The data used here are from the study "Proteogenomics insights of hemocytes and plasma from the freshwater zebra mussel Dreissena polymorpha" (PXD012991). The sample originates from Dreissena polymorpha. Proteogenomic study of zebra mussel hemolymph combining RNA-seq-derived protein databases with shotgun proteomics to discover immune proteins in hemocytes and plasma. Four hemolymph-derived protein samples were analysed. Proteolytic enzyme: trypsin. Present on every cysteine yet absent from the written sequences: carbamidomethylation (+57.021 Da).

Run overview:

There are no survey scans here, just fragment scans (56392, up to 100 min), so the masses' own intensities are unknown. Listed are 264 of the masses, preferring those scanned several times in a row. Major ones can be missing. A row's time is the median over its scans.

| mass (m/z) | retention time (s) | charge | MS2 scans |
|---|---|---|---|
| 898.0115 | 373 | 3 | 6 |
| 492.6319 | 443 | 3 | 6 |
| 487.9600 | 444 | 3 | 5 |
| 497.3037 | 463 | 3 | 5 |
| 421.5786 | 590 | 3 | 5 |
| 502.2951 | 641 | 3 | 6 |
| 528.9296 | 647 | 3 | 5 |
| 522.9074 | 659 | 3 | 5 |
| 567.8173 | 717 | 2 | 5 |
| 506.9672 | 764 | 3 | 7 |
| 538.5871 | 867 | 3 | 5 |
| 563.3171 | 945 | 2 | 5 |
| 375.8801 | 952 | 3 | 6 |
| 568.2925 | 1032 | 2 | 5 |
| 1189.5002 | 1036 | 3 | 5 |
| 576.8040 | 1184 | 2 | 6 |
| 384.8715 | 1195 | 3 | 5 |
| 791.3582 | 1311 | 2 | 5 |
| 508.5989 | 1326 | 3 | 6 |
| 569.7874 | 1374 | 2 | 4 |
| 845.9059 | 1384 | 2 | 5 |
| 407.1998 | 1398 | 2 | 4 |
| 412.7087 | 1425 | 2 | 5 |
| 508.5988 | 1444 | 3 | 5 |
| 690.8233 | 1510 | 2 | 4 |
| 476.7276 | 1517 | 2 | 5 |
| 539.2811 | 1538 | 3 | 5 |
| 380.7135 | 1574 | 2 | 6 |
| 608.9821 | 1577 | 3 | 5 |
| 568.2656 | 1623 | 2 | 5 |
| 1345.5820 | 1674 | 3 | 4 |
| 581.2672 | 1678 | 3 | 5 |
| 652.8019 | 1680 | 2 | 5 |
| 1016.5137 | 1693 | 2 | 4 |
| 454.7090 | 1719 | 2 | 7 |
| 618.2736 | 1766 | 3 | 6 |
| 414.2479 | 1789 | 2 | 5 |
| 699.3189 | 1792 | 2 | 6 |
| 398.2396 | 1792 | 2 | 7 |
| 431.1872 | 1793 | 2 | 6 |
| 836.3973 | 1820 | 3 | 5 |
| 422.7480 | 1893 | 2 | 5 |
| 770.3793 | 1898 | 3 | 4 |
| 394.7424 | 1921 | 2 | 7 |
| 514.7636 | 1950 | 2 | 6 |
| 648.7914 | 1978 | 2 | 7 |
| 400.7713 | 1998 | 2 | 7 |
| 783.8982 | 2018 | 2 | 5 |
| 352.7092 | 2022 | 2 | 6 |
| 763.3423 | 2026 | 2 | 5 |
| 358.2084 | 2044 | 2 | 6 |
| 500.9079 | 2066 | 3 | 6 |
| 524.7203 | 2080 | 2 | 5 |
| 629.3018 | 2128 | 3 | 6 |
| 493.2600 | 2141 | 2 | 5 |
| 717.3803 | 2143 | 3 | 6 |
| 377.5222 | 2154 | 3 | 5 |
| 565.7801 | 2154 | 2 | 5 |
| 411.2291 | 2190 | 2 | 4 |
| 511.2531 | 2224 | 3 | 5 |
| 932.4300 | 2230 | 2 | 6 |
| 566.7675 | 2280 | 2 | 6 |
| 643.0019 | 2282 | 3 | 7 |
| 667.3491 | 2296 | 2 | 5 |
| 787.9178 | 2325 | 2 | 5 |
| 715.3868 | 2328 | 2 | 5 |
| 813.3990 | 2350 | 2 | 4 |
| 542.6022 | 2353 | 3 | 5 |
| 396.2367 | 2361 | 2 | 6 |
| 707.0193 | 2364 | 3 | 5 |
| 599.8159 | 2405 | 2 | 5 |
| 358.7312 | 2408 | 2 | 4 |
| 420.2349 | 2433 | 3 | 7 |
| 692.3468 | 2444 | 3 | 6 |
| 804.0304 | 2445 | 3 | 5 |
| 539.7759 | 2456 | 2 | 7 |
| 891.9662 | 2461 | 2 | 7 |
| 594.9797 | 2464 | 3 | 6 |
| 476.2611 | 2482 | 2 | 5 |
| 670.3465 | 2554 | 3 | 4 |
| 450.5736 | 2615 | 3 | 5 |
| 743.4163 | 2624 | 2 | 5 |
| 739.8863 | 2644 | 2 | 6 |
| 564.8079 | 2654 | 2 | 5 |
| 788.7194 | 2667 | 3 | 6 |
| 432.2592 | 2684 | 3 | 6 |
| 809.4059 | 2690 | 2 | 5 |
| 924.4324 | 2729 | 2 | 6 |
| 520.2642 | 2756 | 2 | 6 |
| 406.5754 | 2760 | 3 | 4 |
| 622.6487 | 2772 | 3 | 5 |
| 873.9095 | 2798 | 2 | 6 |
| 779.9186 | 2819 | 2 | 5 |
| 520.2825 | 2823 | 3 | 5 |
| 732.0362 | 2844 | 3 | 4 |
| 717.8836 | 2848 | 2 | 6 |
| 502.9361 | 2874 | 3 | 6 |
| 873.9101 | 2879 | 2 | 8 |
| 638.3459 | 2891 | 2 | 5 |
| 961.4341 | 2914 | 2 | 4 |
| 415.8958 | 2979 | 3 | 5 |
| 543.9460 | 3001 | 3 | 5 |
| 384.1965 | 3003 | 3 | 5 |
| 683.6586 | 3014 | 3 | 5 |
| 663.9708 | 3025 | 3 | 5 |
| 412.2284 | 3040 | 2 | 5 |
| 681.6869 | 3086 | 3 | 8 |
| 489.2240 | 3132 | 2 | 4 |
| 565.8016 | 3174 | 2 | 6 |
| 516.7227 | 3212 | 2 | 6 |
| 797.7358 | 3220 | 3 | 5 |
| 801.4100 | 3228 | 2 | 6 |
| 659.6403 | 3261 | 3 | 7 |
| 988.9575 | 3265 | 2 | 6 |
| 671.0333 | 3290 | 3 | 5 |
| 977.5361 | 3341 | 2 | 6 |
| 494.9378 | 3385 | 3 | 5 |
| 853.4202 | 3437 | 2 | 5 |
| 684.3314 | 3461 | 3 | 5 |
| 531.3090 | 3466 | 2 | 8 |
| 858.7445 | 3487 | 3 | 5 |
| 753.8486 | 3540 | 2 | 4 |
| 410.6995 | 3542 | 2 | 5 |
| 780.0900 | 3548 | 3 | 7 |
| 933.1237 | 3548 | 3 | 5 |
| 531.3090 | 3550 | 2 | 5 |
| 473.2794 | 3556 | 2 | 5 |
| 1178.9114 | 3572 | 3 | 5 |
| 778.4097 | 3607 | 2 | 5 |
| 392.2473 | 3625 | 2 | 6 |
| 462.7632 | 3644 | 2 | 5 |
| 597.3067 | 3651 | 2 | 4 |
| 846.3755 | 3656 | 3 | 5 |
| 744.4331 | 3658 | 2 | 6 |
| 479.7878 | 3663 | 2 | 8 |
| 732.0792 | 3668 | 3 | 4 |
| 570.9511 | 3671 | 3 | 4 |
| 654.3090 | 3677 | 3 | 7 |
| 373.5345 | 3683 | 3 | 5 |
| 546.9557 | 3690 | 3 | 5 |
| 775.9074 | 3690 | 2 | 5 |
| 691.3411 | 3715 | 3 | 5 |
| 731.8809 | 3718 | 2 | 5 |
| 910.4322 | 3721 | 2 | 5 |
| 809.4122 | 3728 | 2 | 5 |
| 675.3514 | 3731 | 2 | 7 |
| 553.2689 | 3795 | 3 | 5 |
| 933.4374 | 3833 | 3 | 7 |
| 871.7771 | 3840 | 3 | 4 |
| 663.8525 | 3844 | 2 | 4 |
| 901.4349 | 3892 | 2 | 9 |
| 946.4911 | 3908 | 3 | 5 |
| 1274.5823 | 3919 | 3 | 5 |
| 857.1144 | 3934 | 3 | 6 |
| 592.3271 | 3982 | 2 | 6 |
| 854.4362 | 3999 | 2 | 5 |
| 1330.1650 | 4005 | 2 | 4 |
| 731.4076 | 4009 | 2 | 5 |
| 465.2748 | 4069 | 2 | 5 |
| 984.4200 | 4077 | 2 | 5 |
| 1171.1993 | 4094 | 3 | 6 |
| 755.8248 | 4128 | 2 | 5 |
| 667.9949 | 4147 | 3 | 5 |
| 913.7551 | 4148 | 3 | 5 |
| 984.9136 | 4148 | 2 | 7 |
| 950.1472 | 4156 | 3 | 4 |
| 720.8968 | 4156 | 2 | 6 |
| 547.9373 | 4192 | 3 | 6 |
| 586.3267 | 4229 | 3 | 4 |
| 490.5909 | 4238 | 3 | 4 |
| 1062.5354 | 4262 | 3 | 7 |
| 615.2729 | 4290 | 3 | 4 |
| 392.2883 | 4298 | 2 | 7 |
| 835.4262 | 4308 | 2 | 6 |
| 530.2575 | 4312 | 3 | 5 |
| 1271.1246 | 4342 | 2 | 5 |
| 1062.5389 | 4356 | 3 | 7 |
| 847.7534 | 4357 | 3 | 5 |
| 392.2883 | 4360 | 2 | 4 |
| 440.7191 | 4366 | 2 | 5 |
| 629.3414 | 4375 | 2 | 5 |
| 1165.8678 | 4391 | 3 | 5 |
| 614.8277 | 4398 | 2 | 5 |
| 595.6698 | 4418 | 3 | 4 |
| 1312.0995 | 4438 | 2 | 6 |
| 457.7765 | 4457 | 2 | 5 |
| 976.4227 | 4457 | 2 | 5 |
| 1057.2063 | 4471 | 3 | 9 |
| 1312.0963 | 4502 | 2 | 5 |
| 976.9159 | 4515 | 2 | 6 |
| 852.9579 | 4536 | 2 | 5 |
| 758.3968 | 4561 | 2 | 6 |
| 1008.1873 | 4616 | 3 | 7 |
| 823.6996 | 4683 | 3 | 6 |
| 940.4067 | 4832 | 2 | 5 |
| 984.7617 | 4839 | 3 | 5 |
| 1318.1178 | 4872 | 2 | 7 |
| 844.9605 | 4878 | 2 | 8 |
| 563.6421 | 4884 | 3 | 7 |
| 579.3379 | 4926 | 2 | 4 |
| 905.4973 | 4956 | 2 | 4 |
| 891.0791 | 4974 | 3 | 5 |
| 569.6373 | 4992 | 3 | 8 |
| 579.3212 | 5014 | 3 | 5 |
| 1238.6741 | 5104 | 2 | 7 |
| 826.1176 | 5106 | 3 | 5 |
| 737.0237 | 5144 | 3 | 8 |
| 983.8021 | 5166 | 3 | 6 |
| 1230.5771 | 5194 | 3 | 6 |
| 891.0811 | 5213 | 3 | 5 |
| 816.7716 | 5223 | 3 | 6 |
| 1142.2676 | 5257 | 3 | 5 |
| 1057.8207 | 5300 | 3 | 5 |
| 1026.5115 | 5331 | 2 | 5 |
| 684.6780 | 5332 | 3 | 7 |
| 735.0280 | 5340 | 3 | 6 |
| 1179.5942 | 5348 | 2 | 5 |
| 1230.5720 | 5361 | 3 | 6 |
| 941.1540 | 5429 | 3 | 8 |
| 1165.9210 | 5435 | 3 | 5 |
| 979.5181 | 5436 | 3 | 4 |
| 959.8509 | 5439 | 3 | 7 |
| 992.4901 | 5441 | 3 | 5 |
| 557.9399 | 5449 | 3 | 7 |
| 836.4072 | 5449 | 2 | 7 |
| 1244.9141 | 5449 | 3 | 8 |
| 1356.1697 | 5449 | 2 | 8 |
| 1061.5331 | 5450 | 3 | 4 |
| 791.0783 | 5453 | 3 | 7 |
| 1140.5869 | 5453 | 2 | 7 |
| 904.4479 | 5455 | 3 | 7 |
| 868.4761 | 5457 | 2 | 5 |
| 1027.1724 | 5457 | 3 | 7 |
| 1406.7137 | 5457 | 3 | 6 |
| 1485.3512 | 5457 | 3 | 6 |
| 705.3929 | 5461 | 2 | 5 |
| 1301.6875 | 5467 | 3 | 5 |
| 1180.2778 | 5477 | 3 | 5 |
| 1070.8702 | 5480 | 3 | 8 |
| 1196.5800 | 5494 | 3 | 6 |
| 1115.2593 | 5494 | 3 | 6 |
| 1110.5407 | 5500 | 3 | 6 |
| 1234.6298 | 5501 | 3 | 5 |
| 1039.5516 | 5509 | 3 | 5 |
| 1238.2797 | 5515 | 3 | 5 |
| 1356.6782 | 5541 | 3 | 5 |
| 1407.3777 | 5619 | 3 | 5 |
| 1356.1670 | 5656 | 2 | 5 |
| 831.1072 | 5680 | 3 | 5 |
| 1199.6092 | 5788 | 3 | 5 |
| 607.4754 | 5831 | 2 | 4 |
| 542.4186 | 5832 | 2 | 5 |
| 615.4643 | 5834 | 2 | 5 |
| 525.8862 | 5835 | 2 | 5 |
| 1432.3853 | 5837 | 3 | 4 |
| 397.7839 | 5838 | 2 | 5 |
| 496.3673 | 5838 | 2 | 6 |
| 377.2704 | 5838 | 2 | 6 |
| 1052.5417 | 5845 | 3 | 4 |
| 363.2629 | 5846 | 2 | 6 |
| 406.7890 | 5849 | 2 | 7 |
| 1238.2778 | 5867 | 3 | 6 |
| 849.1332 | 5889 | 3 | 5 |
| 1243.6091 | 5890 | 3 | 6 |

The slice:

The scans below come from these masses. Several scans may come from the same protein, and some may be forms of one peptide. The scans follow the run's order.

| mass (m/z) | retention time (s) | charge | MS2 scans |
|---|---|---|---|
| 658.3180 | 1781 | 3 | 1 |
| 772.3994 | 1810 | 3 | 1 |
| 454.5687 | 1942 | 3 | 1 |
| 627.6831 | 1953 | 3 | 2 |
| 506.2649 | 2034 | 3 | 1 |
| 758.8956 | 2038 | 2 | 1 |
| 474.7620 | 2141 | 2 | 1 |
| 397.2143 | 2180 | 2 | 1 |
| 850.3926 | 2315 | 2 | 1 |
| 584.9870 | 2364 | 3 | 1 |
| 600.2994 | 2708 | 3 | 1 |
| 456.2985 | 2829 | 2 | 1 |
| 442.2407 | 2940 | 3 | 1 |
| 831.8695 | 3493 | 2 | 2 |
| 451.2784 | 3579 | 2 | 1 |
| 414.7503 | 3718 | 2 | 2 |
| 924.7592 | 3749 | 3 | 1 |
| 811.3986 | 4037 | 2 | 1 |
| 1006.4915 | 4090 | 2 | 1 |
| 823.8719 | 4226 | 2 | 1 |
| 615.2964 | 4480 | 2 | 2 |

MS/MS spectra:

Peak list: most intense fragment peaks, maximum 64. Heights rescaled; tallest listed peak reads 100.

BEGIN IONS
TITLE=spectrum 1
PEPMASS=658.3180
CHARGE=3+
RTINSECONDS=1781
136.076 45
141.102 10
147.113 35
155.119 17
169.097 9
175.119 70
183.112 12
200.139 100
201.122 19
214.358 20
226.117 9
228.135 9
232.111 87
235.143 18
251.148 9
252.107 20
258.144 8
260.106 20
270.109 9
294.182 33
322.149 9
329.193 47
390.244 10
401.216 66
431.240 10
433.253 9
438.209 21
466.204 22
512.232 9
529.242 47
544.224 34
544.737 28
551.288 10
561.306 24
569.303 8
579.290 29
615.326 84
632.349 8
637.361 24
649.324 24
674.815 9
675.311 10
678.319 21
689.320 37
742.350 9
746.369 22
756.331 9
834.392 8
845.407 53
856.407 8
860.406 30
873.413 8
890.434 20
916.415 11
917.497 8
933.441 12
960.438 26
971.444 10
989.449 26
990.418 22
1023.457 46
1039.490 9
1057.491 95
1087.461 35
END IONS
Ion assignments:
ion	m/z
y1 +K	147.113
y2 +F	294.182
y3 +H	431.240
y5 +PS	615.326
y6 +M	746.369
y7 +N	860.406
y8 +E	989.449
b4	466.204
b5 +L	579.290
b6 +Y	742.350
b7 +N	856.407
y8-H2O	971.444
y11-NH3++	689.320
a4	438.209
internal PSH	322.149
imm(Y)	136.076
Likeliest peptide: VDNHLYNKENMPSHFK (confident)
Source protein: 1-phosphatidylinositol-5-phosphate 4-kinase (DPMN_061127, A0A9D4HI43)

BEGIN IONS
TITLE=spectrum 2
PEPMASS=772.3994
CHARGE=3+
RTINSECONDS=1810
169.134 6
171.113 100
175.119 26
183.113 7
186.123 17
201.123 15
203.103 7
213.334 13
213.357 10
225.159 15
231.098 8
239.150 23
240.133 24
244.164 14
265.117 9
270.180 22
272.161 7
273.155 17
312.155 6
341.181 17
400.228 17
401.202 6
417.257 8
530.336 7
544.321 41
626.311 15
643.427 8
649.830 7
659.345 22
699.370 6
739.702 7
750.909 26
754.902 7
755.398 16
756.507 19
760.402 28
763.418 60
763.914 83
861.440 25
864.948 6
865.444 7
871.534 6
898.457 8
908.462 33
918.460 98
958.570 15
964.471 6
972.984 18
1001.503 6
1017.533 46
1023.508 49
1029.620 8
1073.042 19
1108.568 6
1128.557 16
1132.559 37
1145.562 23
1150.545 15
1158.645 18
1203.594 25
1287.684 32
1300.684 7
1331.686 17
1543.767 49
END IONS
Ion assignments:
ion	m/z
y1 +R	175.119
y4 +QLQ	544.321
y5 +D	659.345
y6 +T	760.402
y7 +T	861.440
y8 +G	918.460
y9 +V	1017.533
y10 +D	1132.559
y11 +A	1203.594
y12 +K	1331.686
y14 +PD	1543.767
y16++ +GK	864.948
y17++ +S	908.462
y18++ +E	972.984
y19++ +T	1023.508
y20++ +V	1073.042
y21++ +A	1108.568
b2 +VA	171.113
b3 +V	270.180
b13++	649.830
b14++ +V	699.370
y18-NH3++	964.471
b7-H2O	626.311
b8-NH3	755.398
internal VT-H2O	183.113
internal GK	186.123
internal VT	201.123
internal TT	203.103
internal TE	231.098
internal AVT	272.161
internal SGK	273.155
internal KPD	341.181
internal AVTE	401.202
y16++ isotope	865.444
Likeliest peptide: VAVTESGKPDKADVGTTDQLQR (confident)
Source protein: RING-type E3 ubiquitin transferase (DPMN_118837, A0A9D4GKV6)

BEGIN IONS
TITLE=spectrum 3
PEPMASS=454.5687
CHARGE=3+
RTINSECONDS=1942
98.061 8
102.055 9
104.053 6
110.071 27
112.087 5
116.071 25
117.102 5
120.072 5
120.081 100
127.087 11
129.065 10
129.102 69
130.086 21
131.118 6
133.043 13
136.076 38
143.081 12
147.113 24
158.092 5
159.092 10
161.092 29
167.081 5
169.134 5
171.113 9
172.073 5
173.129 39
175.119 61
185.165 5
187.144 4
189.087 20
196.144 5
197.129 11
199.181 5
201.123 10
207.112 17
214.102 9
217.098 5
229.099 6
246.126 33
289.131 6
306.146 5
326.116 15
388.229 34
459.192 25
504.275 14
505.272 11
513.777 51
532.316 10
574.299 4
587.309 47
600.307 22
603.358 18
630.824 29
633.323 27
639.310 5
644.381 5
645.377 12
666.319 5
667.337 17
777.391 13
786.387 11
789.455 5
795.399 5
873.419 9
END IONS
Ion assignments:
ion	m/z
y1 +R	175.119
y3 +VN	388.229
y5 +PD	600.307
y9++	513.777
y10++ +F	587.309
y11++ +S	630.824
b2 +TS	189.087
y1-NH3	158.092
a2	161.092
imm(R-NH3)	112.087
imm(F)	120.081
Likeliest peptide: TSFGNVRPDVNR (confident)
Source protein: VWFA domain-containing protein (DPMN_105193, A0A9D4K1N8)

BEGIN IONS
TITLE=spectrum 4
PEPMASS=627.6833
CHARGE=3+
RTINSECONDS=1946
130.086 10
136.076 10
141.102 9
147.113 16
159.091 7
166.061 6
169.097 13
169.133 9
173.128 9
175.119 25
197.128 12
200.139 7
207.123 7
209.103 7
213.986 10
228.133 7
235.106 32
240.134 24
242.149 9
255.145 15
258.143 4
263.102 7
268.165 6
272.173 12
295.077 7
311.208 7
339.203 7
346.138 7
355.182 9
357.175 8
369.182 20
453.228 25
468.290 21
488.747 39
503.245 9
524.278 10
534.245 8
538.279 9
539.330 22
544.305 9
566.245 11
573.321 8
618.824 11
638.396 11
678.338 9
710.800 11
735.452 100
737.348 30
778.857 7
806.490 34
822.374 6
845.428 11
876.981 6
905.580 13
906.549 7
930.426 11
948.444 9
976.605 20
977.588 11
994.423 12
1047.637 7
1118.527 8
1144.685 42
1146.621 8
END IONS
Ion assignments:
ion	m/z
y1 +R	175.119
y2 +P	272.173
y4 +PV	468.290
y5 +A	539.330
y6 +V	638.396
y7 +P	735.452
y8 +A	806.490
y10 +AV	976.605
y11 +A	1047.637
y12 +P	1144.685
y18++	876.981
b2 +KA	200.139
b5 +SSE	503.245
b7++ +PH	369.182
b9++ +PA	453.228
b10++ +A	488.747
b11++ +V	538.279
y2-NH3	255.145
b4-NH3	357.175
internal PA-CO	141.102
internal PA	169.097
internal PV-CO	169.133
internal PV	197.128
internal PAA	240.134
internal AAV	242.149
internal VAP	268.165
internal PAAV	339.203
Likeliest peptide: KASSEPHPAAVAPVAPVPR (confident)
Source protein: RING-type E3 ubiquitin transferase (DPMN_118837, A0A9D4GKV6)

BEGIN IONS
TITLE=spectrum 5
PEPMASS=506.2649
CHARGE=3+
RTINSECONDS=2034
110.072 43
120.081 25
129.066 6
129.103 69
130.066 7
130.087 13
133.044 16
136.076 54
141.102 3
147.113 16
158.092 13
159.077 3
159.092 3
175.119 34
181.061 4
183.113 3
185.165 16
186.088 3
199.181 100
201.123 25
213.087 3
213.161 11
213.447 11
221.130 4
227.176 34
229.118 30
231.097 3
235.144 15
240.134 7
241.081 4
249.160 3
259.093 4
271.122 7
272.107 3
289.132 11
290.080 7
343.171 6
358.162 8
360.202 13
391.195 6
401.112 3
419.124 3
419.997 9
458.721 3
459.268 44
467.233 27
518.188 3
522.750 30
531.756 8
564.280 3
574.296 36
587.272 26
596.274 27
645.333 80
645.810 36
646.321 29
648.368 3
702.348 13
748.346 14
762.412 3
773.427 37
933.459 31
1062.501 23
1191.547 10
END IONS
Ion assignments:
ion	m/z
y1 +R	175.119
y3 +NA	360.202
y4 +V	459.268
y5 +D	574.296
y6 +A	645.333
y7 +K	773.427
y8 +C	933.459
y8++	467.233
y9 +E	1062.501
y9++	531.756
y10 +E	1191.547
y10++	596.274
y11++ +V	645.810
y12++ +L	702.348
b2 +LL	227.176
y1-NH3	158.092
y3-NH3	343.171
y8-NH3++	458.721
y9-H2O++	522.750
y10-H2O++	587.272
a2	199.181
internal LV-CO	185.165
internal NA	186.088
internal VE-CO	201.123
internal LV	213.161
internal VE	229.118
internal EE-CO	231.097
internal EE-H2O	241.081
internal EE	259.093
internal CK	289.132
internal EC	290.080
internal VEE	358.162
internal EEC-H2O	401.112
internal EEC	419.124
imm(C(cam))	133.044
Likeliest peptide: LLVEECKADVNAR (confident)
Source protein: RING-type E3 ubiquitin transferase (DPMN_118837, A0A9D4GKV6)

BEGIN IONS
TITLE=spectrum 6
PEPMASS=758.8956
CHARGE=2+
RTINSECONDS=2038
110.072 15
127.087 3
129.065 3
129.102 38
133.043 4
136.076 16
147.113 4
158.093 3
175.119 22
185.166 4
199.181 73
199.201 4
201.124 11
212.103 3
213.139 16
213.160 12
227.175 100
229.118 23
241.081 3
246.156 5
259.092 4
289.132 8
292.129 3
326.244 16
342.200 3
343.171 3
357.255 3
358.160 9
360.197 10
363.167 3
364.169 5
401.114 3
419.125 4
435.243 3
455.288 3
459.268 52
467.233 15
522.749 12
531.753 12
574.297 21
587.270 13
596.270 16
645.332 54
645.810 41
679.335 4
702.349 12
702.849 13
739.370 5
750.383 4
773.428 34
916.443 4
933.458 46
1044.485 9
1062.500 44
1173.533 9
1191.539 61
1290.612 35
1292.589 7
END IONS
Same neutral mass as scan 5, in a different charge state and at about the same time. The peaks in common include that scan's y8, y8++, y9, y9++, y10, y10++, y11++ and y12++.
Ion assignments:
ion	m/z
y1 +R	175.119
y2 +A	246.156
y3 +N	360.197
y4 +V	459.268
y5 +D	574.297
y6 +A	645.332
y7 +K	773.428
y8 +C	933.458
y8++	467.233
y9 +E	1062.500
y9++	531.753
y10 +E	1191.539
y10++	596.270
y11 +V	1290.612
y11++	645.810
y12++ +L	702.349
b2 +LL	227.175
b3 +V	326.244
b4 +E	455.288
y1-NH3	158.093
y3-NH3	343.171
y9-H2O	1044.485
y9-H2O++	522.749
y10-H2O	1173.533
y10-H2O++	587.270
a2	199.181
p-NH3++	750.383
internal LV-CO	185.166
internal VE-CO	201.124
internal LV	213.160
internal VE	229.118
internal EE-H2O	241.081
internal EE	259.092
internal CK	289.132
internal LVE	342.200
internal VEE	358.160
internal EEC-H2O	401.114
internal EEC	419.125
imm(C(cam))	133.043
y12++ isotope	702.849
Likeliest peptide: LLVEECKADVNAR (confident)
Source protein: RING-type E3 ubiquitin transferase (DPMN_118837, A0A9D4GKV6)

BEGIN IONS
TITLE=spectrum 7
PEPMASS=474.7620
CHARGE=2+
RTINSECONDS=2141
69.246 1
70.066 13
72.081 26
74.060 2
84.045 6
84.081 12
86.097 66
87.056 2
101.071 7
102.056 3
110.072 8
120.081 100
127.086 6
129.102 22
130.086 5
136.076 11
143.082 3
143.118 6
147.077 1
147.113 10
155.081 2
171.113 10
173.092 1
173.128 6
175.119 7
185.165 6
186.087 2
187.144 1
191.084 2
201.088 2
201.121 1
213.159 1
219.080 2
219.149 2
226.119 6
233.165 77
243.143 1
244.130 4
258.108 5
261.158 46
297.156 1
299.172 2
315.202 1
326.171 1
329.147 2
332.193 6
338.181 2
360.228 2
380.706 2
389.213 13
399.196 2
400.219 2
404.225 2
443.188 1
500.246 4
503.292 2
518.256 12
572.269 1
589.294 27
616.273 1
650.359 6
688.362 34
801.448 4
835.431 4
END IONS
Ion assignments:
ion	m/z
y1 +K	147.113
y3 +AN	332.193
y4 +G	389.213
y5 +E	518.256
y6 +A	589.294
y8 +LV	801.448
b2 +FL	261.158
b3 +V	360.228
b7	688.362
y1-H2O	129.102
y1-NH3	130.086
y2-H2O	243.143
y2-NH3	244.130
y5-H2O	500.246
y6-NH3	572.269
a2	233.165
internal VA-CO	143.118
internal VA	171.113
internal AE-CO	173.092
internal LV-CO	185.165
internal AN	186.087
internal AE	201.088
internal LV	213.159
internal AEG	258.108
internal AEGA	329.147
imm(V)	72.081
imm(E-H2O)	84.045
imm(K-NH3)	84.081
imm(L/I)	86.097
imm(N)	87.056
imm(E)	102.056
imm(F)	120.081
Likeliest peptide: FLVAEGANK (confident)
Source protein: RING-type E3 ubiquitin transferase (DPMN_118837, A0A9D4GKV6)

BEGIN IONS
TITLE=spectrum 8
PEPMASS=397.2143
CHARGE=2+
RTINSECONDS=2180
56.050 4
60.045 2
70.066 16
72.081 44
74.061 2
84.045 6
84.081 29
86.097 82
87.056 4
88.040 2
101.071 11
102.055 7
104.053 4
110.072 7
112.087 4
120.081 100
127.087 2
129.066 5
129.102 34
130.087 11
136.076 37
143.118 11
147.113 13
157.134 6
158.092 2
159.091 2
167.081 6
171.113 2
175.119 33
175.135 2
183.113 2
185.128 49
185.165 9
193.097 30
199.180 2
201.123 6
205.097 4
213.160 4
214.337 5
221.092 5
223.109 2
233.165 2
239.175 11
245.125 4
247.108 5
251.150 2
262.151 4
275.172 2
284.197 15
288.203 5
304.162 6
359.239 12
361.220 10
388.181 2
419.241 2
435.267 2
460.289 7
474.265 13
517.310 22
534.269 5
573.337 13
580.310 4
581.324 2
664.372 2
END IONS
Ion assignments:
ion	m/z
y1 +R	175.119
y3 +IA	359.239
y4 +D	474.265
y5 +V	573.337
b2 +GY	221.092
y1-NH3	158.092
a2	193.097
imm(V)	72.081
imm(L/I)	86.097
imm(D)	88.040
imm(R-NH3)	112.087
imm(Y)	136.076
Likeliest peptide: GYVDIAR (tentative)
Source protein: 2-aminomuconic semialdehyde dehydrogenase (DPMN_005712, A0A9D4MT96), if the peptide is right

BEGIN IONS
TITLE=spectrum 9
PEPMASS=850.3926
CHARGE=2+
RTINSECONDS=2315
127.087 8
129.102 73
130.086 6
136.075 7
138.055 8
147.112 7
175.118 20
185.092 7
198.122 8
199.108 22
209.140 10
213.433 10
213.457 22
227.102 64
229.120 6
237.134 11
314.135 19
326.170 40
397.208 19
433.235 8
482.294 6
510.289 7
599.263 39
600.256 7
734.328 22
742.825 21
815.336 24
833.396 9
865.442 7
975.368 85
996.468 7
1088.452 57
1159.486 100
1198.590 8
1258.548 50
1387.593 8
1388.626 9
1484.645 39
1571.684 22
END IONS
Ion assignments:
ion	m/z
y1 +R	175.118
y4 +CYT	599.263
y6 +TD	815.336
y7 +C	975.368
y8 +L	1088.452
y9 +A	1159.486
y10 +V	1258.548
y11 +E	1387.593
y12 +P	1484.645
y12++	742.825
y13 +S	1571.684
y12-NH3++	734.328
b2-H2O	198.122
b2-NH3	199.108
internal SP	185.092
internal PE	227.102
internal EV	229.120
internal SPE	314.135
internal PEV	326.170
internal PEVA	397.208
internal PEVAL	510.289
imm(Y)	136.075
Likeliest peptide: KSPEVALCTDCYTR (confident)
Source protein: RING-type E3 ubiquitin transferase (DPMN_118837, A0A9D4GKV6)

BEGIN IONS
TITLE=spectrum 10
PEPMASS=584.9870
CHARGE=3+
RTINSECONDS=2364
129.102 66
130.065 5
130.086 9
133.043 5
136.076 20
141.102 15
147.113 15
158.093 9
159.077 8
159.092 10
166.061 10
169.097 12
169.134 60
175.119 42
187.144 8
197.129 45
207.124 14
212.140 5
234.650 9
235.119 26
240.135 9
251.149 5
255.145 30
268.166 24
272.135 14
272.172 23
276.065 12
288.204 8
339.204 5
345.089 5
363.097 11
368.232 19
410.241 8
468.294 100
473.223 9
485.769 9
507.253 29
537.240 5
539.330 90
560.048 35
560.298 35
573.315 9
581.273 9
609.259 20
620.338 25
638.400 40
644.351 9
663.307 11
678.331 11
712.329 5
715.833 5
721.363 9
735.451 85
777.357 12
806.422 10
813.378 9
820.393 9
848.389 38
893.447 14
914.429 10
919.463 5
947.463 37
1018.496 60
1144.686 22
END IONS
Against scan 4, the neutral mass is about 128.09 Da lighter. Shared peaks include that scan's y1, y2, y4, y5, y6, y7 and y12.
Ion assignments:
ion	m/z
y1 +R	175.119
y2 +P	272.172
y4 +PV	468.294
y4++	234.650
y5 +A	539.330
y6 +V	638.400
y7 +P	735.451
y7++	368.232
y12	1144.686
b2 +AS	159.077
b6	609.259
b8 +PA	777.357
b9 +A	848.389
b10 +V	947.463
b11 +A	1018.496
y1-NH3	158.093
y2-NH3	255.145
a9	820.393
a10	919.463
internal PA-CO	141.102
internal PA	169.097
internal PV-CO	169.134
internal PV	197.129
internal PH-CO	207.124
internal PH	235.119
internal PAA	240.135
internal VAP	268.166
internal PAAV	339.204
internal PAAVA	410.241
internal PHPAAV	573.315
Likeliest peptide: ASSEPHPAAVAPVAPVPR (confident)
Source protein: RING-type E3 ubiquitin transferase (DPMN_118837, A0A9D4GKV6)

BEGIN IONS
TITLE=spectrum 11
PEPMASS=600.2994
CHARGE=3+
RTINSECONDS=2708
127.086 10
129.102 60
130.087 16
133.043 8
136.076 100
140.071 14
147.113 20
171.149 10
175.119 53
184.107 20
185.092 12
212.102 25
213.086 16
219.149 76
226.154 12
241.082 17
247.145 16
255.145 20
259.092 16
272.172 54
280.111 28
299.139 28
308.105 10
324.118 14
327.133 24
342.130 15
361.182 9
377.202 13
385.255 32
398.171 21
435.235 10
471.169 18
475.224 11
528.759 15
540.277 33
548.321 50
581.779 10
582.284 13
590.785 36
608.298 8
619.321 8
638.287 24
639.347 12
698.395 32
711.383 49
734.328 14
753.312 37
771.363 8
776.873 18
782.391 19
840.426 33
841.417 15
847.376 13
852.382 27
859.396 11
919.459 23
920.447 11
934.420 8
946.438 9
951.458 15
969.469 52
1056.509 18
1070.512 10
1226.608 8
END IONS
Ion assignments:
ion	m/z
y1 +K	147.113
y3 +TE	377.202
y6 +YIE	782.391
y7 +H	919.459
y8 +H	1056.509
y8++	528.759
y10 +AV	1226.608
y12++ +YY	776.873
b2 +FV	247.145
b9++	590.785
y1-H2O	129.102
y1-NH3	130.087
b9-H2O++	581.779
a2	219.149
internal YYA	398.171
imm(Y)	136.076
b9-H2O++ isotope	582.284
Likeliest peptide: FVYYAVHHYIETEK (confident)
Source protein: protein-tyrosine-phosphatase (DPMN_168462, A0A9D4IX92)

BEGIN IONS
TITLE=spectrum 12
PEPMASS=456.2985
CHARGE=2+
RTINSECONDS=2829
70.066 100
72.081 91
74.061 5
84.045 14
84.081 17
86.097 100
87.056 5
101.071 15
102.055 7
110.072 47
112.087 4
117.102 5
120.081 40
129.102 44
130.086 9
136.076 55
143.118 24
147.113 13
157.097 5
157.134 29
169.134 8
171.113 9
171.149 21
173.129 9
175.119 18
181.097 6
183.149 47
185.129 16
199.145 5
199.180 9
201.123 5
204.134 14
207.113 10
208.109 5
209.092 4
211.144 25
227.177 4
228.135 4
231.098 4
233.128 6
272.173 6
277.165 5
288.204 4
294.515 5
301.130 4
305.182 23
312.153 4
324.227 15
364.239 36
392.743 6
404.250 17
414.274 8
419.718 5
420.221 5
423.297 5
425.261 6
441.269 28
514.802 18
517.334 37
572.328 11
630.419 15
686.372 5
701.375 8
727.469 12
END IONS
Ion assignments:
ion	m/z
y1 +K	147.113
y2 +G	204.134
y3 +T	305.182
y4 +V	404.250
y5 +I	517.334
y6 +I	630.419
y7 +P	727.469
y7++	364.239
b2 +IA	185.129
y1-H2O	129.102
y1-NH3	130.086
a2	157.134
internal VT-CO	173.129
internal PI-CO	183.149
internal II-CO	199.180
internal VT	201.123
internal PI	211.144
internal II	227.177
internal PII	324.227
internal PIIV	423.297
imm(P)	70.066
imm(V)	72.081
imm(T)	74.061
imm(K-NH3)	84.081
imm(L/I)	86.097
Likeliest peptide: IAPIIVTGK (confident)
Source protein: Uncharacterized protein (DPMN_045184, A0A9D4HZN0)

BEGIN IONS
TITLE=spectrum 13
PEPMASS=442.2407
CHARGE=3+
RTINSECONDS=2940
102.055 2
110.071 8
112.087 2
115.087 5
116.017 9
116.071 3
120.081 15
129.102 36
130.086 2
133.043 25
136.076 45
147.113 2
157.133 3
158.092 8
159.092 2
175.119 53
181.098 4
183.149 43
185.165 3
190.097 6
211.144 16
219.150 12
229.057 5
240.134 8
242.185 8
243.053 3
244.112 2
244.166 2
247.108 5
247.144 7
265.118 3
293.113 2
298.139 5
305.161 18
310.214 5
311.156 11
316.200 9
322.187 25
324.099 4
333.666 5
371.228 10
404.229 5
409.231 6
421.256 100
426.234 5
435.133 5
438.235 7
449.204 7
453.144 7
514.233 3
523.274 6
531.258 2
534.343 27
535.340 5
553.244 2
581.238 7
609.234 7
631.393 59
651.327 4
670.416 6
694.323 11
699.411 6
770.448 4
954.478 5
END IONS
Ion assignments:
ion	m/z
y1 +R	175.119
y2 +F	322.187
y3 +V	421.256
y4 +I	534.343
y5 +P	631.393
y5++	316.200
y7 +YC	954.478
b2 +IK	242.185
b3 +E	371.228
b5 +YC	694.323
y1-NH3	158.092
y2-NH3	305.161
y3-NH3	404.229
internal PI-CO	183.149
internal PI	211.144
internal VF-CO	219.150
internal VF	247.144
internal EY-CO	265.118
internal EY	293.113
internal PIV	310.214
internal YC	324.099
internal EYC-H2O	435.133
internal EYC	453.144
internal KEYC	581.238
imm(E)	102.055
imm(R-NH3)	112.087
imm(F)	120.081
imm(C(cam))	133.043
imm(Y)	136.076
Likeliest peptide: IKEYCPIVFR (confident)
Source protein: 1-phosphatidylinositol-5-phosphate 4-kinase (DPMN_061127, A0A9D4HI43)

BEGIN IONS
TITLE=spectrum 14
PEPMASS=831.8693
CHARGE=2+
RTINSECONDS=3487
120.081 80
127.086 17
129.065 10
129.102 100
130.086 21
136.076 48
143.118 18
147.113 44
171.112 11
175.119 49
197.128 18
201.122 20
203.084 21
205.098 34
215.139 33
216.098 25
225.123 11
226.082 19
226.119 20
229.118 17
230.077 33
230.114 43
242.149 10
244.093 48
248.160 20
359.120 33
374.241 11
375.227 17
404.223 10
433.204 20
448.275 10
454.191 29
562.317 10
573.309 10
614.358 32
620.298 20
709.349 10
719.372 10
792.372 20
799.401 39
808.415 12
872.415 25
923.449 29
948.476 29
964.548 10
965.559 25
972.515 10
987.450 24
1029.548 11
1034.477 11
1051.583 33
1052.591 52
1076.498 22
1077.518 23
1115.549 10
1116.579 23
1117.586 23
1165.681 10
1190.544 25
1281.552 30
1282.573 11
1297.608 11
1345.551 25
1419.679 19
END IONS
Ion assignments:
ion	m/z
y1 +K	147.113
y2 +T	248.160
y4 +SL	448.275
y5 +N	562.317
y6 +M(ox)	709.349
y7 +Y	872.415
y8 +D	987.450
y11 +DDQ	1345.551
b2 +FG	205.098
b4 +ID	433.204
y1-H2O	129.102
y1-NH3	130.086
y7-CH4SO	808.415
y8-CH4SO	923.449
y11-CH4SO	1281.552
internal DDQ	359.120
imm(F)	120.081
imm(Y)	136.076
Likeliest peptide: FGIDDQDYM(ox)NSLTK (confident)
Source protein: 1-phosphatidylinositol-5-phosphate 4-kinase (DPMN_061127, A0A9D4HI43)

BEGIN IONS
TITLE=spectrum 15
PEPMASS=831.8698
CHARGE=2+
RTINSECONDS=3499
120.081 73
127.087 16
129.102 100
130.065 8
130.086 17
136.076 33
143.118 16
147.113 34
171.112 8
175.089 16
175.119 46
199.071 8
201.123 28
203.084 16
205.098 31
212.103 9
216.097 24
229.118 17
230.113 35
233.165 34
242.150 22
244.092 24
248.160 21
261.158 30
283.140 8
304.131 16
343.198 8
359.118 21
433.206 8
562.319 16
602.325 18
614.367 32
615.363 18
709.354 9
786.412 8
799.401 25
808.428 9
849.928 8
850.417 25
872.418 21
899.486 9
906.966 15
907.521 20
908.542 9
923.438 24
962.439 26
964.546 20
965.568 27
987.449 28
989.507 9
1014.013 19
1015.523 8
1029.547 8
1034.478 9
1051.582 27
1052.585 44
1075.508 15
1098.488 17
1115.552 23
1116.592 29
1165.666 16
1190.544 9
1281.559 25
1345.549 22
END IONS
Same precursor as scan 14 and at about the same time. Recurring here: that scan's b4, y1, y2, y5, y6, y7, y8 and y11.
Ion assignments:
ion	m/z
y1 +K	147.113
y2 +T	248.160
y5 +NSL	562.319
y6 +M(ox)	709.354
y7 +Y	872.418
y8 +D	987.449
y11 +DDQ	1345.549
b2 +FG	205.098
b4 +ID	433.206
y1-H2O	129.102
y1-NH3	130.086
y9-NH3	1098.488
y11-CH4SO	1281.559
internal DDQ	359.118
imm(F)	120.081
imm(Y)	136.076
Likeliest peptide: FGIDDQDYM(ox)NSLTK (confident)
Source protein: 1-phosphatidylinositol-5-phosphate 4-kinase (DPMN_061127, A0A9D4HI43)

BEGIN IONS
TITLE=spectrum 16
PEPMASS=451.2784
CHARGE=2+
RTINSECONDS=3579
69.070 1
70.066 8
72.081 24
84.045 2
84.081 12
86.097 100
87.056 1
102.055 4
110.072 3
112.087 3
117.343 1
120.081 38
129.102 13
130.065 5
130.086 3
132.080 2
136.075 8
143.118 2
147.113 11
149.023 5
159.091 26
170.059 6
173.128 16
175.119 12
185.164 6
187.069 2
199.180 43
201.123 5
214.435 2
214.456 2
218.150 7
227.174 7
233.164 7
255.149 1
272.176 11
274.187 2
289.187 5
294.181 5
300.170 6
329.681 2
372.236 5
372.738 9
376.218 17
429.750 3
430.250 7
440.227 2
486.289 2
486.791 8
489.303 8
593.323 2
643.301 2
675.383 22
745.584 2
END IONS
Ion assignments:
ion	m/z
y1 +K	147.113
y2 +A	218.150
y3 +A	289.187
y4 +S	376.218
y5 +I	489.303
y6 +W	675.383
b2 +LI	227.174
y1-H2O	129.102
y1-NH3	130.086
y2-NH3	201.123
y6-NH3++	329.681
a2	199.180
internal IW-CO	272.176
internal IW	300.170
imm(K-NH3)	84.081
imm(L/I)	86.097
imm(W)	159.091
Likeliest peptide: LIWISAAK (confident)
Source protein: Pre-mRNA-processing factor 6 (DPMN_070793, A0A9D4BVW0)

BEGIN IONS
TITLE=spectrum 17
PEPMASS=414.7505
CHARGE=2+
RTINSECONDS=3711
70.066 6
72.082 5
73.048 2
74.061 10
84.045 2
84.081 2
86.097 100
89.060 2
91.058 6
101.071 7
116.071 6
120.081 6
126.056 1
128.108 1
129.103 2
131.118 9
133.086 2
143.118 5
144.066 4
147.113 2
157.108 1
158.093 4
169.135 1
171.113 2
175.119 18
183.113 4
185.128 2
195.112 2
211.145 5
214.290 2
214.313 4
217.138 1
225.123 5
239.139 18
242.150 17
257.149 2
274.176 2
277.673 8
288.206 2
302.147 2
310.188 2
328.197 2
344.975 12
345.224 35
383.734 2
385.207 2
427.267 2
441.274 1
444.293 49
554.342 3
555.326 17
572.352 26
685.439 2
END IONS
Ion assignments:
ion	m/z
y1 +R	175.119
y2 +I	288.206
y3 +G	345.224
y4 +V	444.293
y5 +Q	572.352
y6 +L	685.439
b1 +(ac)-T	144.066
b2 +L	257.149
b3 +Q	385.207
y1-H2O	157.108
y1-NH3	158.093
y3-NH3	328.197
y4-NH3	427.267
y5-NH3	555.326
b2-H2O	239.139
a1	116.071
internal GI-CO	143.118
internal GI	171.113
internal LQ	242.150
imm(V)	72.082
imm(T)	74.061
imm(Q-NH3)	84.045
imm(L/I)	86.097
imm(Q)	101.071
Likeliest peptide: (ac)-TLQVGIR (confident)
Source protein: RING-type E3 ubiquitin transferase (DPMN_118837, A0A9D4GKV6)

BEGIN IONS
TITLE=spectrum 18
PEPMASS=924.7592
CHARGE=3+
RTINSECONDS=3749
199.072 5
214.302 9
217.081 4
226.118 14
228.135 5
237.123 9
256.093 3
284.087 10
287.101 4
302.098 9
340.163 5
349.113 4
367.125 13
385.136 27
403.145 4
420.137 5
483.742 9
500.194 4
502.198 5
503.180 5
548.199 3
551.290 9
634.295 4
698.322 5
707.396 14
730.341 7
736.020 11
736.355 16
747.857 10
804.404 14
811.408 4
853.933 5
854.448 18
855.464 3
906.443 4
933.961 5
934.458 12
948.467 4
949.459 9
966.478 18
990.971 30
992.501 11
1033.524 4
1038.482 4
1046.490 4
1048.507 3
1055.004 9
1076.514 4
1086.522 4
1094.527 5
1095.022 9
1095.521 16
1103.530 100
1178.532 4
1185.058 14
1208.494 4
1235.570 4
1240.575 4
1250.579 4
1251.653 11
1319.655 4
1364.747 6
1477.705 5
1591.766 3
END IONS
Ion assignments:
ion	m/z
y4	551.290
y5 +R	707.396
y8 +SGD	966.478
y8++	483.742
y10++ +WD	634.295
y11++ +Q	698.322
y12++ +V	747.857
y13++ +I	804.404
y14++ +V	853.933
y15++ +C	933.961
y16++ +N	990.971
y17++ +Q	1055.004
y18++ +P	1103.530
y19++ +Y	1185.058
y20++ +T	1235.570
b3 +EGD	302.098
b4 +T	403.145
y8-H2O	948.467
y8-NH3	949.459
y12-NH3	1477.705
y17-NH3++	1046.490
y18-H2O++	1094.527
y18-NH3++	1095.022
b3-H2O	284.087
b4-H2O	385.136
b5-H2O	548.199
internal DT-H2O	199.072
internal DT	217.081
internal PQ	226.118
internal VQ	228.135
internal PQN	340.163
internal PQNC	500.194
y15++ isotope	934.458
y18-NH3++ isotope	1095.521
Likeliest peptide: EGDTYPQNCVIVQWDSGDRNVYR selected as M+1 (confident)
Source protein: RING-type E3 ubiquitin transferase (DPMN_118837, A0A9D4GKV6)

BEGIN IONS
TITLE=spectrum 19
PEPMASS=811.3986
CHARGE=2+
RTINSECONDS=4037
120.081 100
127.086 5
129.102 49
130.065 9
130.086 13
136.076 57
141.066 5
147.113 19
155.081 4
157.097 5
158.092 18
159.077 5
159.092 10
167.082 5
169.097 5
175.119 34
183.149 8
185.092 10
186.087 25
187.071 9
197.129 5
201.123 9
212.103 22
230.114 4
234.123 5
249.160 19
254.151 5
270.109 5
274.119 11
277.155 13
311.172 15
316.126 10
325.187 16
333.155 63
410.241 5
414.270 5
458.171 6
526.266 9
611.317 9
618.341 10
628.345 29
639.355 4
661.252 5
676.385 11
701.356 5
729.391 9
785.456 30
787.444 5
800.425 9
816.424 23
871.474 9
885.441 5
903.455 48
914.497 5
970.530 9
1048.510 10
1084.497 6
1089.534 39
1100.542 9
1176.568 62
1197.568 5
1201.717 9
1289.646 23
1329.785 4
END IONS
Ion assignments:
ion	m/z
y1 +R	175.119
y5	628.345
y6 +T	729.391
y7 +S	816.424
y8 +S	903.455
y9 +W	1089.534
y10 +S	1176.568
y11 +L	1289.646
b2 +NA	186.087
b3 +F	333.155
y5-NH3	611.317
y8-H2O	885.441
b3-NH3	316.126
a2	158.092
internal PV	197.129
internal LS	201.123
internal SW	274.119
internal PVQ	325.187
imm(F)	120.081
imm(W)	159.092
Likeliest peptide: NAFLSWSSTPVQER (confident)
Source protein: 2-aminomuconic semialdehyde dehydrogenase (DPMN_005712, A0A9D4MT96)

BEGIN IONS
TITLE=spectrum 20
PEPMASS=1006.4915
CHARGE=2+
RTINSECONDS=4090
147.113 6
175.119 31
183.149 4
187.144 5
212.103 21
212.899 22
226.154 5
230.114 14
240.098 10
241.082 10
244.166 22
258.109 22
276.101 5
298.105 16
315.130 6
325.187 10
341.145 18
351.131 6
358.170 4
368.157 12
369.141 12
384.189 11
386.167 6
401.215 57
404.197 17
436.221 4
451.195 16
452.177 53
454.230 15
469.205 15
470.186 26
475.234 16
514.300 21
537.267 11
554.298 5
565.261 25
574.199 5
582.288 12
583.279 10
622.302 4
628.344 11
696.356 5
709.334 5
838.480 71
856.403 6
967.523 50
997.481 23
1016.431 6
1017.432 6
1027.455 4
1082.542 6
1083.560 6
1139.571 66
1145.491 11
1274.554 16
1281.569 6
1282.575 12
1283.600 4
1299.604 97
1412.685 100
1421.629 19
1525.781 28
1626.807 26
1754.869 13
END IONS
Ion assignments:
ion	m/z
y1 +R	175.119
y3 +PE	401.215
y4 +L	514.300
y5 +N	628.344
y7 +PL	838.480
y8 +E	967.523
y9 +D	1082.542
y10 +G	1139.571
y11 +C	1299.604
y12 +L	1412.685
y13 +I	1525.781
y14 +T	1626.807
y16 +GA	1754.869
b2 +QE	258.109
b3 +G	315.130
b4 +A	386.167
y3-NH3	384.189
y11-NH3	1282.575
b2-H2O	240.098
b2-NH3	241.082
b3-NH3	298.105
b4-H2O	368.157
b4-NH3	369.141
b5-H2O	469.205
b5-NH3	470.186
b6-H2O	582.288
b6-NH3	583.279
b7-NH3	696.356
b10-H2O	1027.455
a2	230.114
p-H2O++	997.481
internal PLN	325.187
internal EPLN	454.230
Likeliest peptide: QEGATILCGDEPLNLPER (confident)
Source protein: 2-aminomuconic semialdehyde dehydrogenase (DPMN_005712, A0A9D4MT96)

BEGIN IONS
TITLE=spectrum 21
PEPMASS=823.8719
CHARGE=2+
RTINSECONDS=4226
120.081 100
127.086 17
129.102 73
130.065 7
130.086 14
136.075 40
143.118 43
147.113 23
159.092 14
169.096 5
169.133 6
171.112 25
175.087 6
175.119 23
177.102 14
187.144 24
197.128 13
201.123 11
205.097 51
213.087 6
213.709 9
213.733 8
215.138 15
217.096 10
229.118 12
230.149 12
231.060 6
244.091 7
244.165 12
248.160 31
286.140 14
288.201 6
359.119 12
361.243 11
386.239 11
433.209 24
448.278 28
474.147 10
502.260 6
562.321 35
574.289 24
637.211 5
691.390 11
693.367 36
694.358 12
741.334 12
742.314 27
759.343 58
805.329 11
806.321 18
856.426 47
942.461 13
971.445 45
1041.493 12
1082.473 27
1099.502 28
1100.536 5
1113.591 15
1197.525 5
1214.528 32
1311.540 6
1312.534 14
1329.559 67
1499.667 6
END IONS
Compared with scan 14, the neutral mass is about 15.99 Da lighter. Recurring here: scan 14's b2, b4, y1, y2, y4 and y5. Moved by the same mass: that scan's y6 to 693.367, y7 to 856.426, y8 to 971.445, y11 to 1329.559.
Ion assignments:
ion	m/z
y1 +K	147.113
y2 +T	248.160
y3 +L	361.243
y4 +S	448.278
y5 +N	562.321
y6 +M	693.367
y7 +Y	856.426
y8 +D	971.445
y9 +Q	1099.502
y10 +D	1214.528
y11 +D	1329.559
y13 +GI	1499.667
b2 +FG	205.097
b4 +ID	433.209
y1-H2O	129.102
y1-NH3	130.086
y2-H2O	230.149
y9-NH3	1082.473
y10-NH3	1197.525
y11-H2O	1311.540
y11-NH3	1312.534
y13-H2O++	741.334
a2	177.102
internal GI-CO	143.118
internal GI	171.112
internal LT-CO	187.144
internal LT-H2O	197.128
internal SL	201.123
internal LT	215.138
internal ID	229.118
internal DD	231.060
internal DQ	244.091
internal GID	286.140
internal DDQ	359.119
internal DDQD	474.147
imm(F)	120.081
imm(Y)	136.075
Likeliest peptide: FGIDDQDYMNSLTK (confident)
Source protein: 1-phosphatidylinositol-5-phosphate 4-kinase (DPMN_061127, A0A9D4HI43)

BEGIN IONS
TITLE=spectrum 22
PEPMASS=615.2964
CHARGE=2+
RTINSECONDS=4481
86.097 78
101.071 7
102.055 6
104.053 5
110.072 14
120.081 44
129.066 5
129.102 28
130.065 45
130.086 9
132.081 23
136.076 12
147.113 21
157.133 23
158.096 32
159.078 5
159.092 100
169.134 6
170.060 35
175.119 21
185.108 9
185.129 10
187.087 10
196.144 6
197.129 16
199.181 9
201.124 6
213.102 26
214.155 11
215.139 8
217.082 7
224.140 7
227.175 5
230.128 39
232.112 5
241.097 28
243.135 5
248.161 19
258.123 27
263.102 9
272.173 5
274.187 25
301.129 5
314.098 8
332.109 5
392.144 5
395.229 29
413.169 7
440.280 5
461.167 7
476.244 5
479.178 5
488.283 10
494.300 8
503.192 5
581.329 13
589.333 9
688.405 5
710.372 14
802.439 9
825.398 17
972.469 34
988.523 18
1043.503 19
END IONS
Ion assignments:
ion	m/z
y1 +K	147.113
y2 +T	248.161
y3 +F	395.229
y4 +V	494.300
y5 +S	581.329
y6 +E	710.372
y7 +D	825.398
y8 +F	972.469
y9 +A	1043.503
b2 +WA	258.123
y1-H2O	129.102
y1-NH3	130.086
a2	230.128
internal DES-H2O	314.098
internal DES	332.109
internal FDE	392.144
internal FDES	479.178
imm(E)	102.055
imm(F)	120.081
imm(W)	159.092
Likeliest peptide: WAFDESVFTK (confident)
Source protein: RING-type E3 ubiquitin transferase (DPMN_118837, A0A9D4GKV6)

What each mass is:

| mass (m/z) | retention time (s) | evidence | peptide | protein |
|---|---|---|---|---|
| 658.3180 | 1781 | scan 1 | VDNHLYNKENMPSHFK | 1-phosphatidylinositol-5-phosphate 4-kinase (A0A9D4HI43) |
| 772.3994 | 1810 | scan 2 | VAVTESGKPDKADVGTTDQLQR | RING-type E3 ubiquitin transferase (A0A9D4GKV6) |
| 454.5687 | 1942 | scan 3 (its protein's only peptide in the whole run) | TSFGNVRPDVNR | VWFA domain-containing protein (A0A9D4K1N8) (rests on one peptide) |
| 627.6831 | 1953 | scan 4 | KASSEPHPAAVAPVAPVPR | RING-type E3 ubiquitin transferase (A0A9D4GKV6) |
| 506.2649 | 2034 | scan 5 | LLVEECKADVNAR | RING-type E3 ubiquitin transferase (A0A9D4GKV6) |
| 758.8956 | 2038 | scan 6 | LLVEECKADVNAR | RING-type E3 ubiquitin transferase (A0A9D4GKV6) |
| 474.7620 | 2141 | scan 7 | FLVAEGANK | RING-type E3 ubiquitin transferase (A0A9D4GKV6) |
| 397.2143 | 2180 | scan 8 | GYVDIAR (uncertain) | 2-aminomuconic semialdehyde dehydrogenase (A0A9D4MT96), if the peptide is right |
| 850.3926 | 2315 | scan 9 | KSPEVALCTDCYTR | RING-type E3 ubiquitin transferase (A0A9D4GKV6) |
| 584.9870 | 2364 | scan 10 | ASSEPHPAAVAPVAPVPR | RING-type E3 ubiquitin transferase (A0A9D4GKV6) |
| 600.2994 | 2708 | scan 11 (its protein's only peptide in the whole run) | FVYYAVHHYIETEK | protein-tyrosine-phosphatase (A0A9D4IX92) (rests on one peptide) |
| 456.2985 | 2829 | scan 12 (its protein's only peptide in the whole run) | IAPIIVTGK | Uncharacterized protein (A0A9D4HZN0) (rests on one peptide) |
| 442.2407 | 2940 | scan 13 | IKEYCPIVFR | 1-phosphatidylinositol-5-phosphate 4-kinase (A0A9D4HI43) |
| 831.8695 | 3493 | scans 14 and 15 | FGIDDQDYM(ox)NSLTK | 1-phosphatidylinositol-5-phosphate 4-kinase (A0A9D4HI43) |
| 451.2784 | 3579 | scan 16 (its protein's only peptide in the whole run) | LIWISAAK | Pre-mRNA-processing factor 6 (A0A9D4BVW0) (rests on one peptide) |
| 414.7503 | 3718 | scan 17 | (ac)-TLQVGIR | RING-type E3 ubiquitin transferase (A0A9D4GKV6) |
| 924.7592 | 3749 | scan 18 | EGDTYPQNCVIVQWDSGDRNVYR selected as M+1 | RING-type E3 ubiquitin transferase (A0A9D4GKV6) |
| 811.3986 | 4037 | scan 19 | NAFLSWSSTPVQER | 2-aminomuconic semialdehyde dehydrogenase (A0A9D4MT96) |
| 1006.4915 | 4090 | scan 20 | QEGATILCGDEPLNLPER | 2-aminomuconic semialdehyde dehydrogenase (A0A9D4MT96) |
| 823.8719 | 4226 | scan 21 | FGIDDQDYMNSLTK | 1-phosphatidylinositol-5-phosphate 4-kinase (A0A9D4HI43) |
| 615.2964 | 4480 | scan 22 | WAFDESVFTK | RING-type E3 ubiquitin transferase (A0A9D4GKV6) |

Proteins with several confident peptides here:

- Scans 1, 13, 14, 15 and 21: 3 peptides of 1-phosphatidylinositol-5-phosphate 4-kinase (DPMN_061127, A0A9D4HI43). These scans cover residues 67-92 and 98-111 of its 410 residues.
- Scans 2, 4, 5, 6, 7, 9, 10, 17, 18 and 22: 9 peptides of RING-type E3 ubiquitin transferase (DPMN_118837, A0A9D4GKV6). These scans cover residues 2-8, 40-62, 104-117, 247-265, 377-386, 569-577, 704-716 and 865-886 of its 950 residues.
- Scans 19 and 20: 2 peptides of 2-aminomuconic semialdehyde dehydrogenase (DPMN_005712, A0A9D4MT96). These scans cover residues 52-65 and 343-360 of its 482 residues. Scan 8 may belong here too.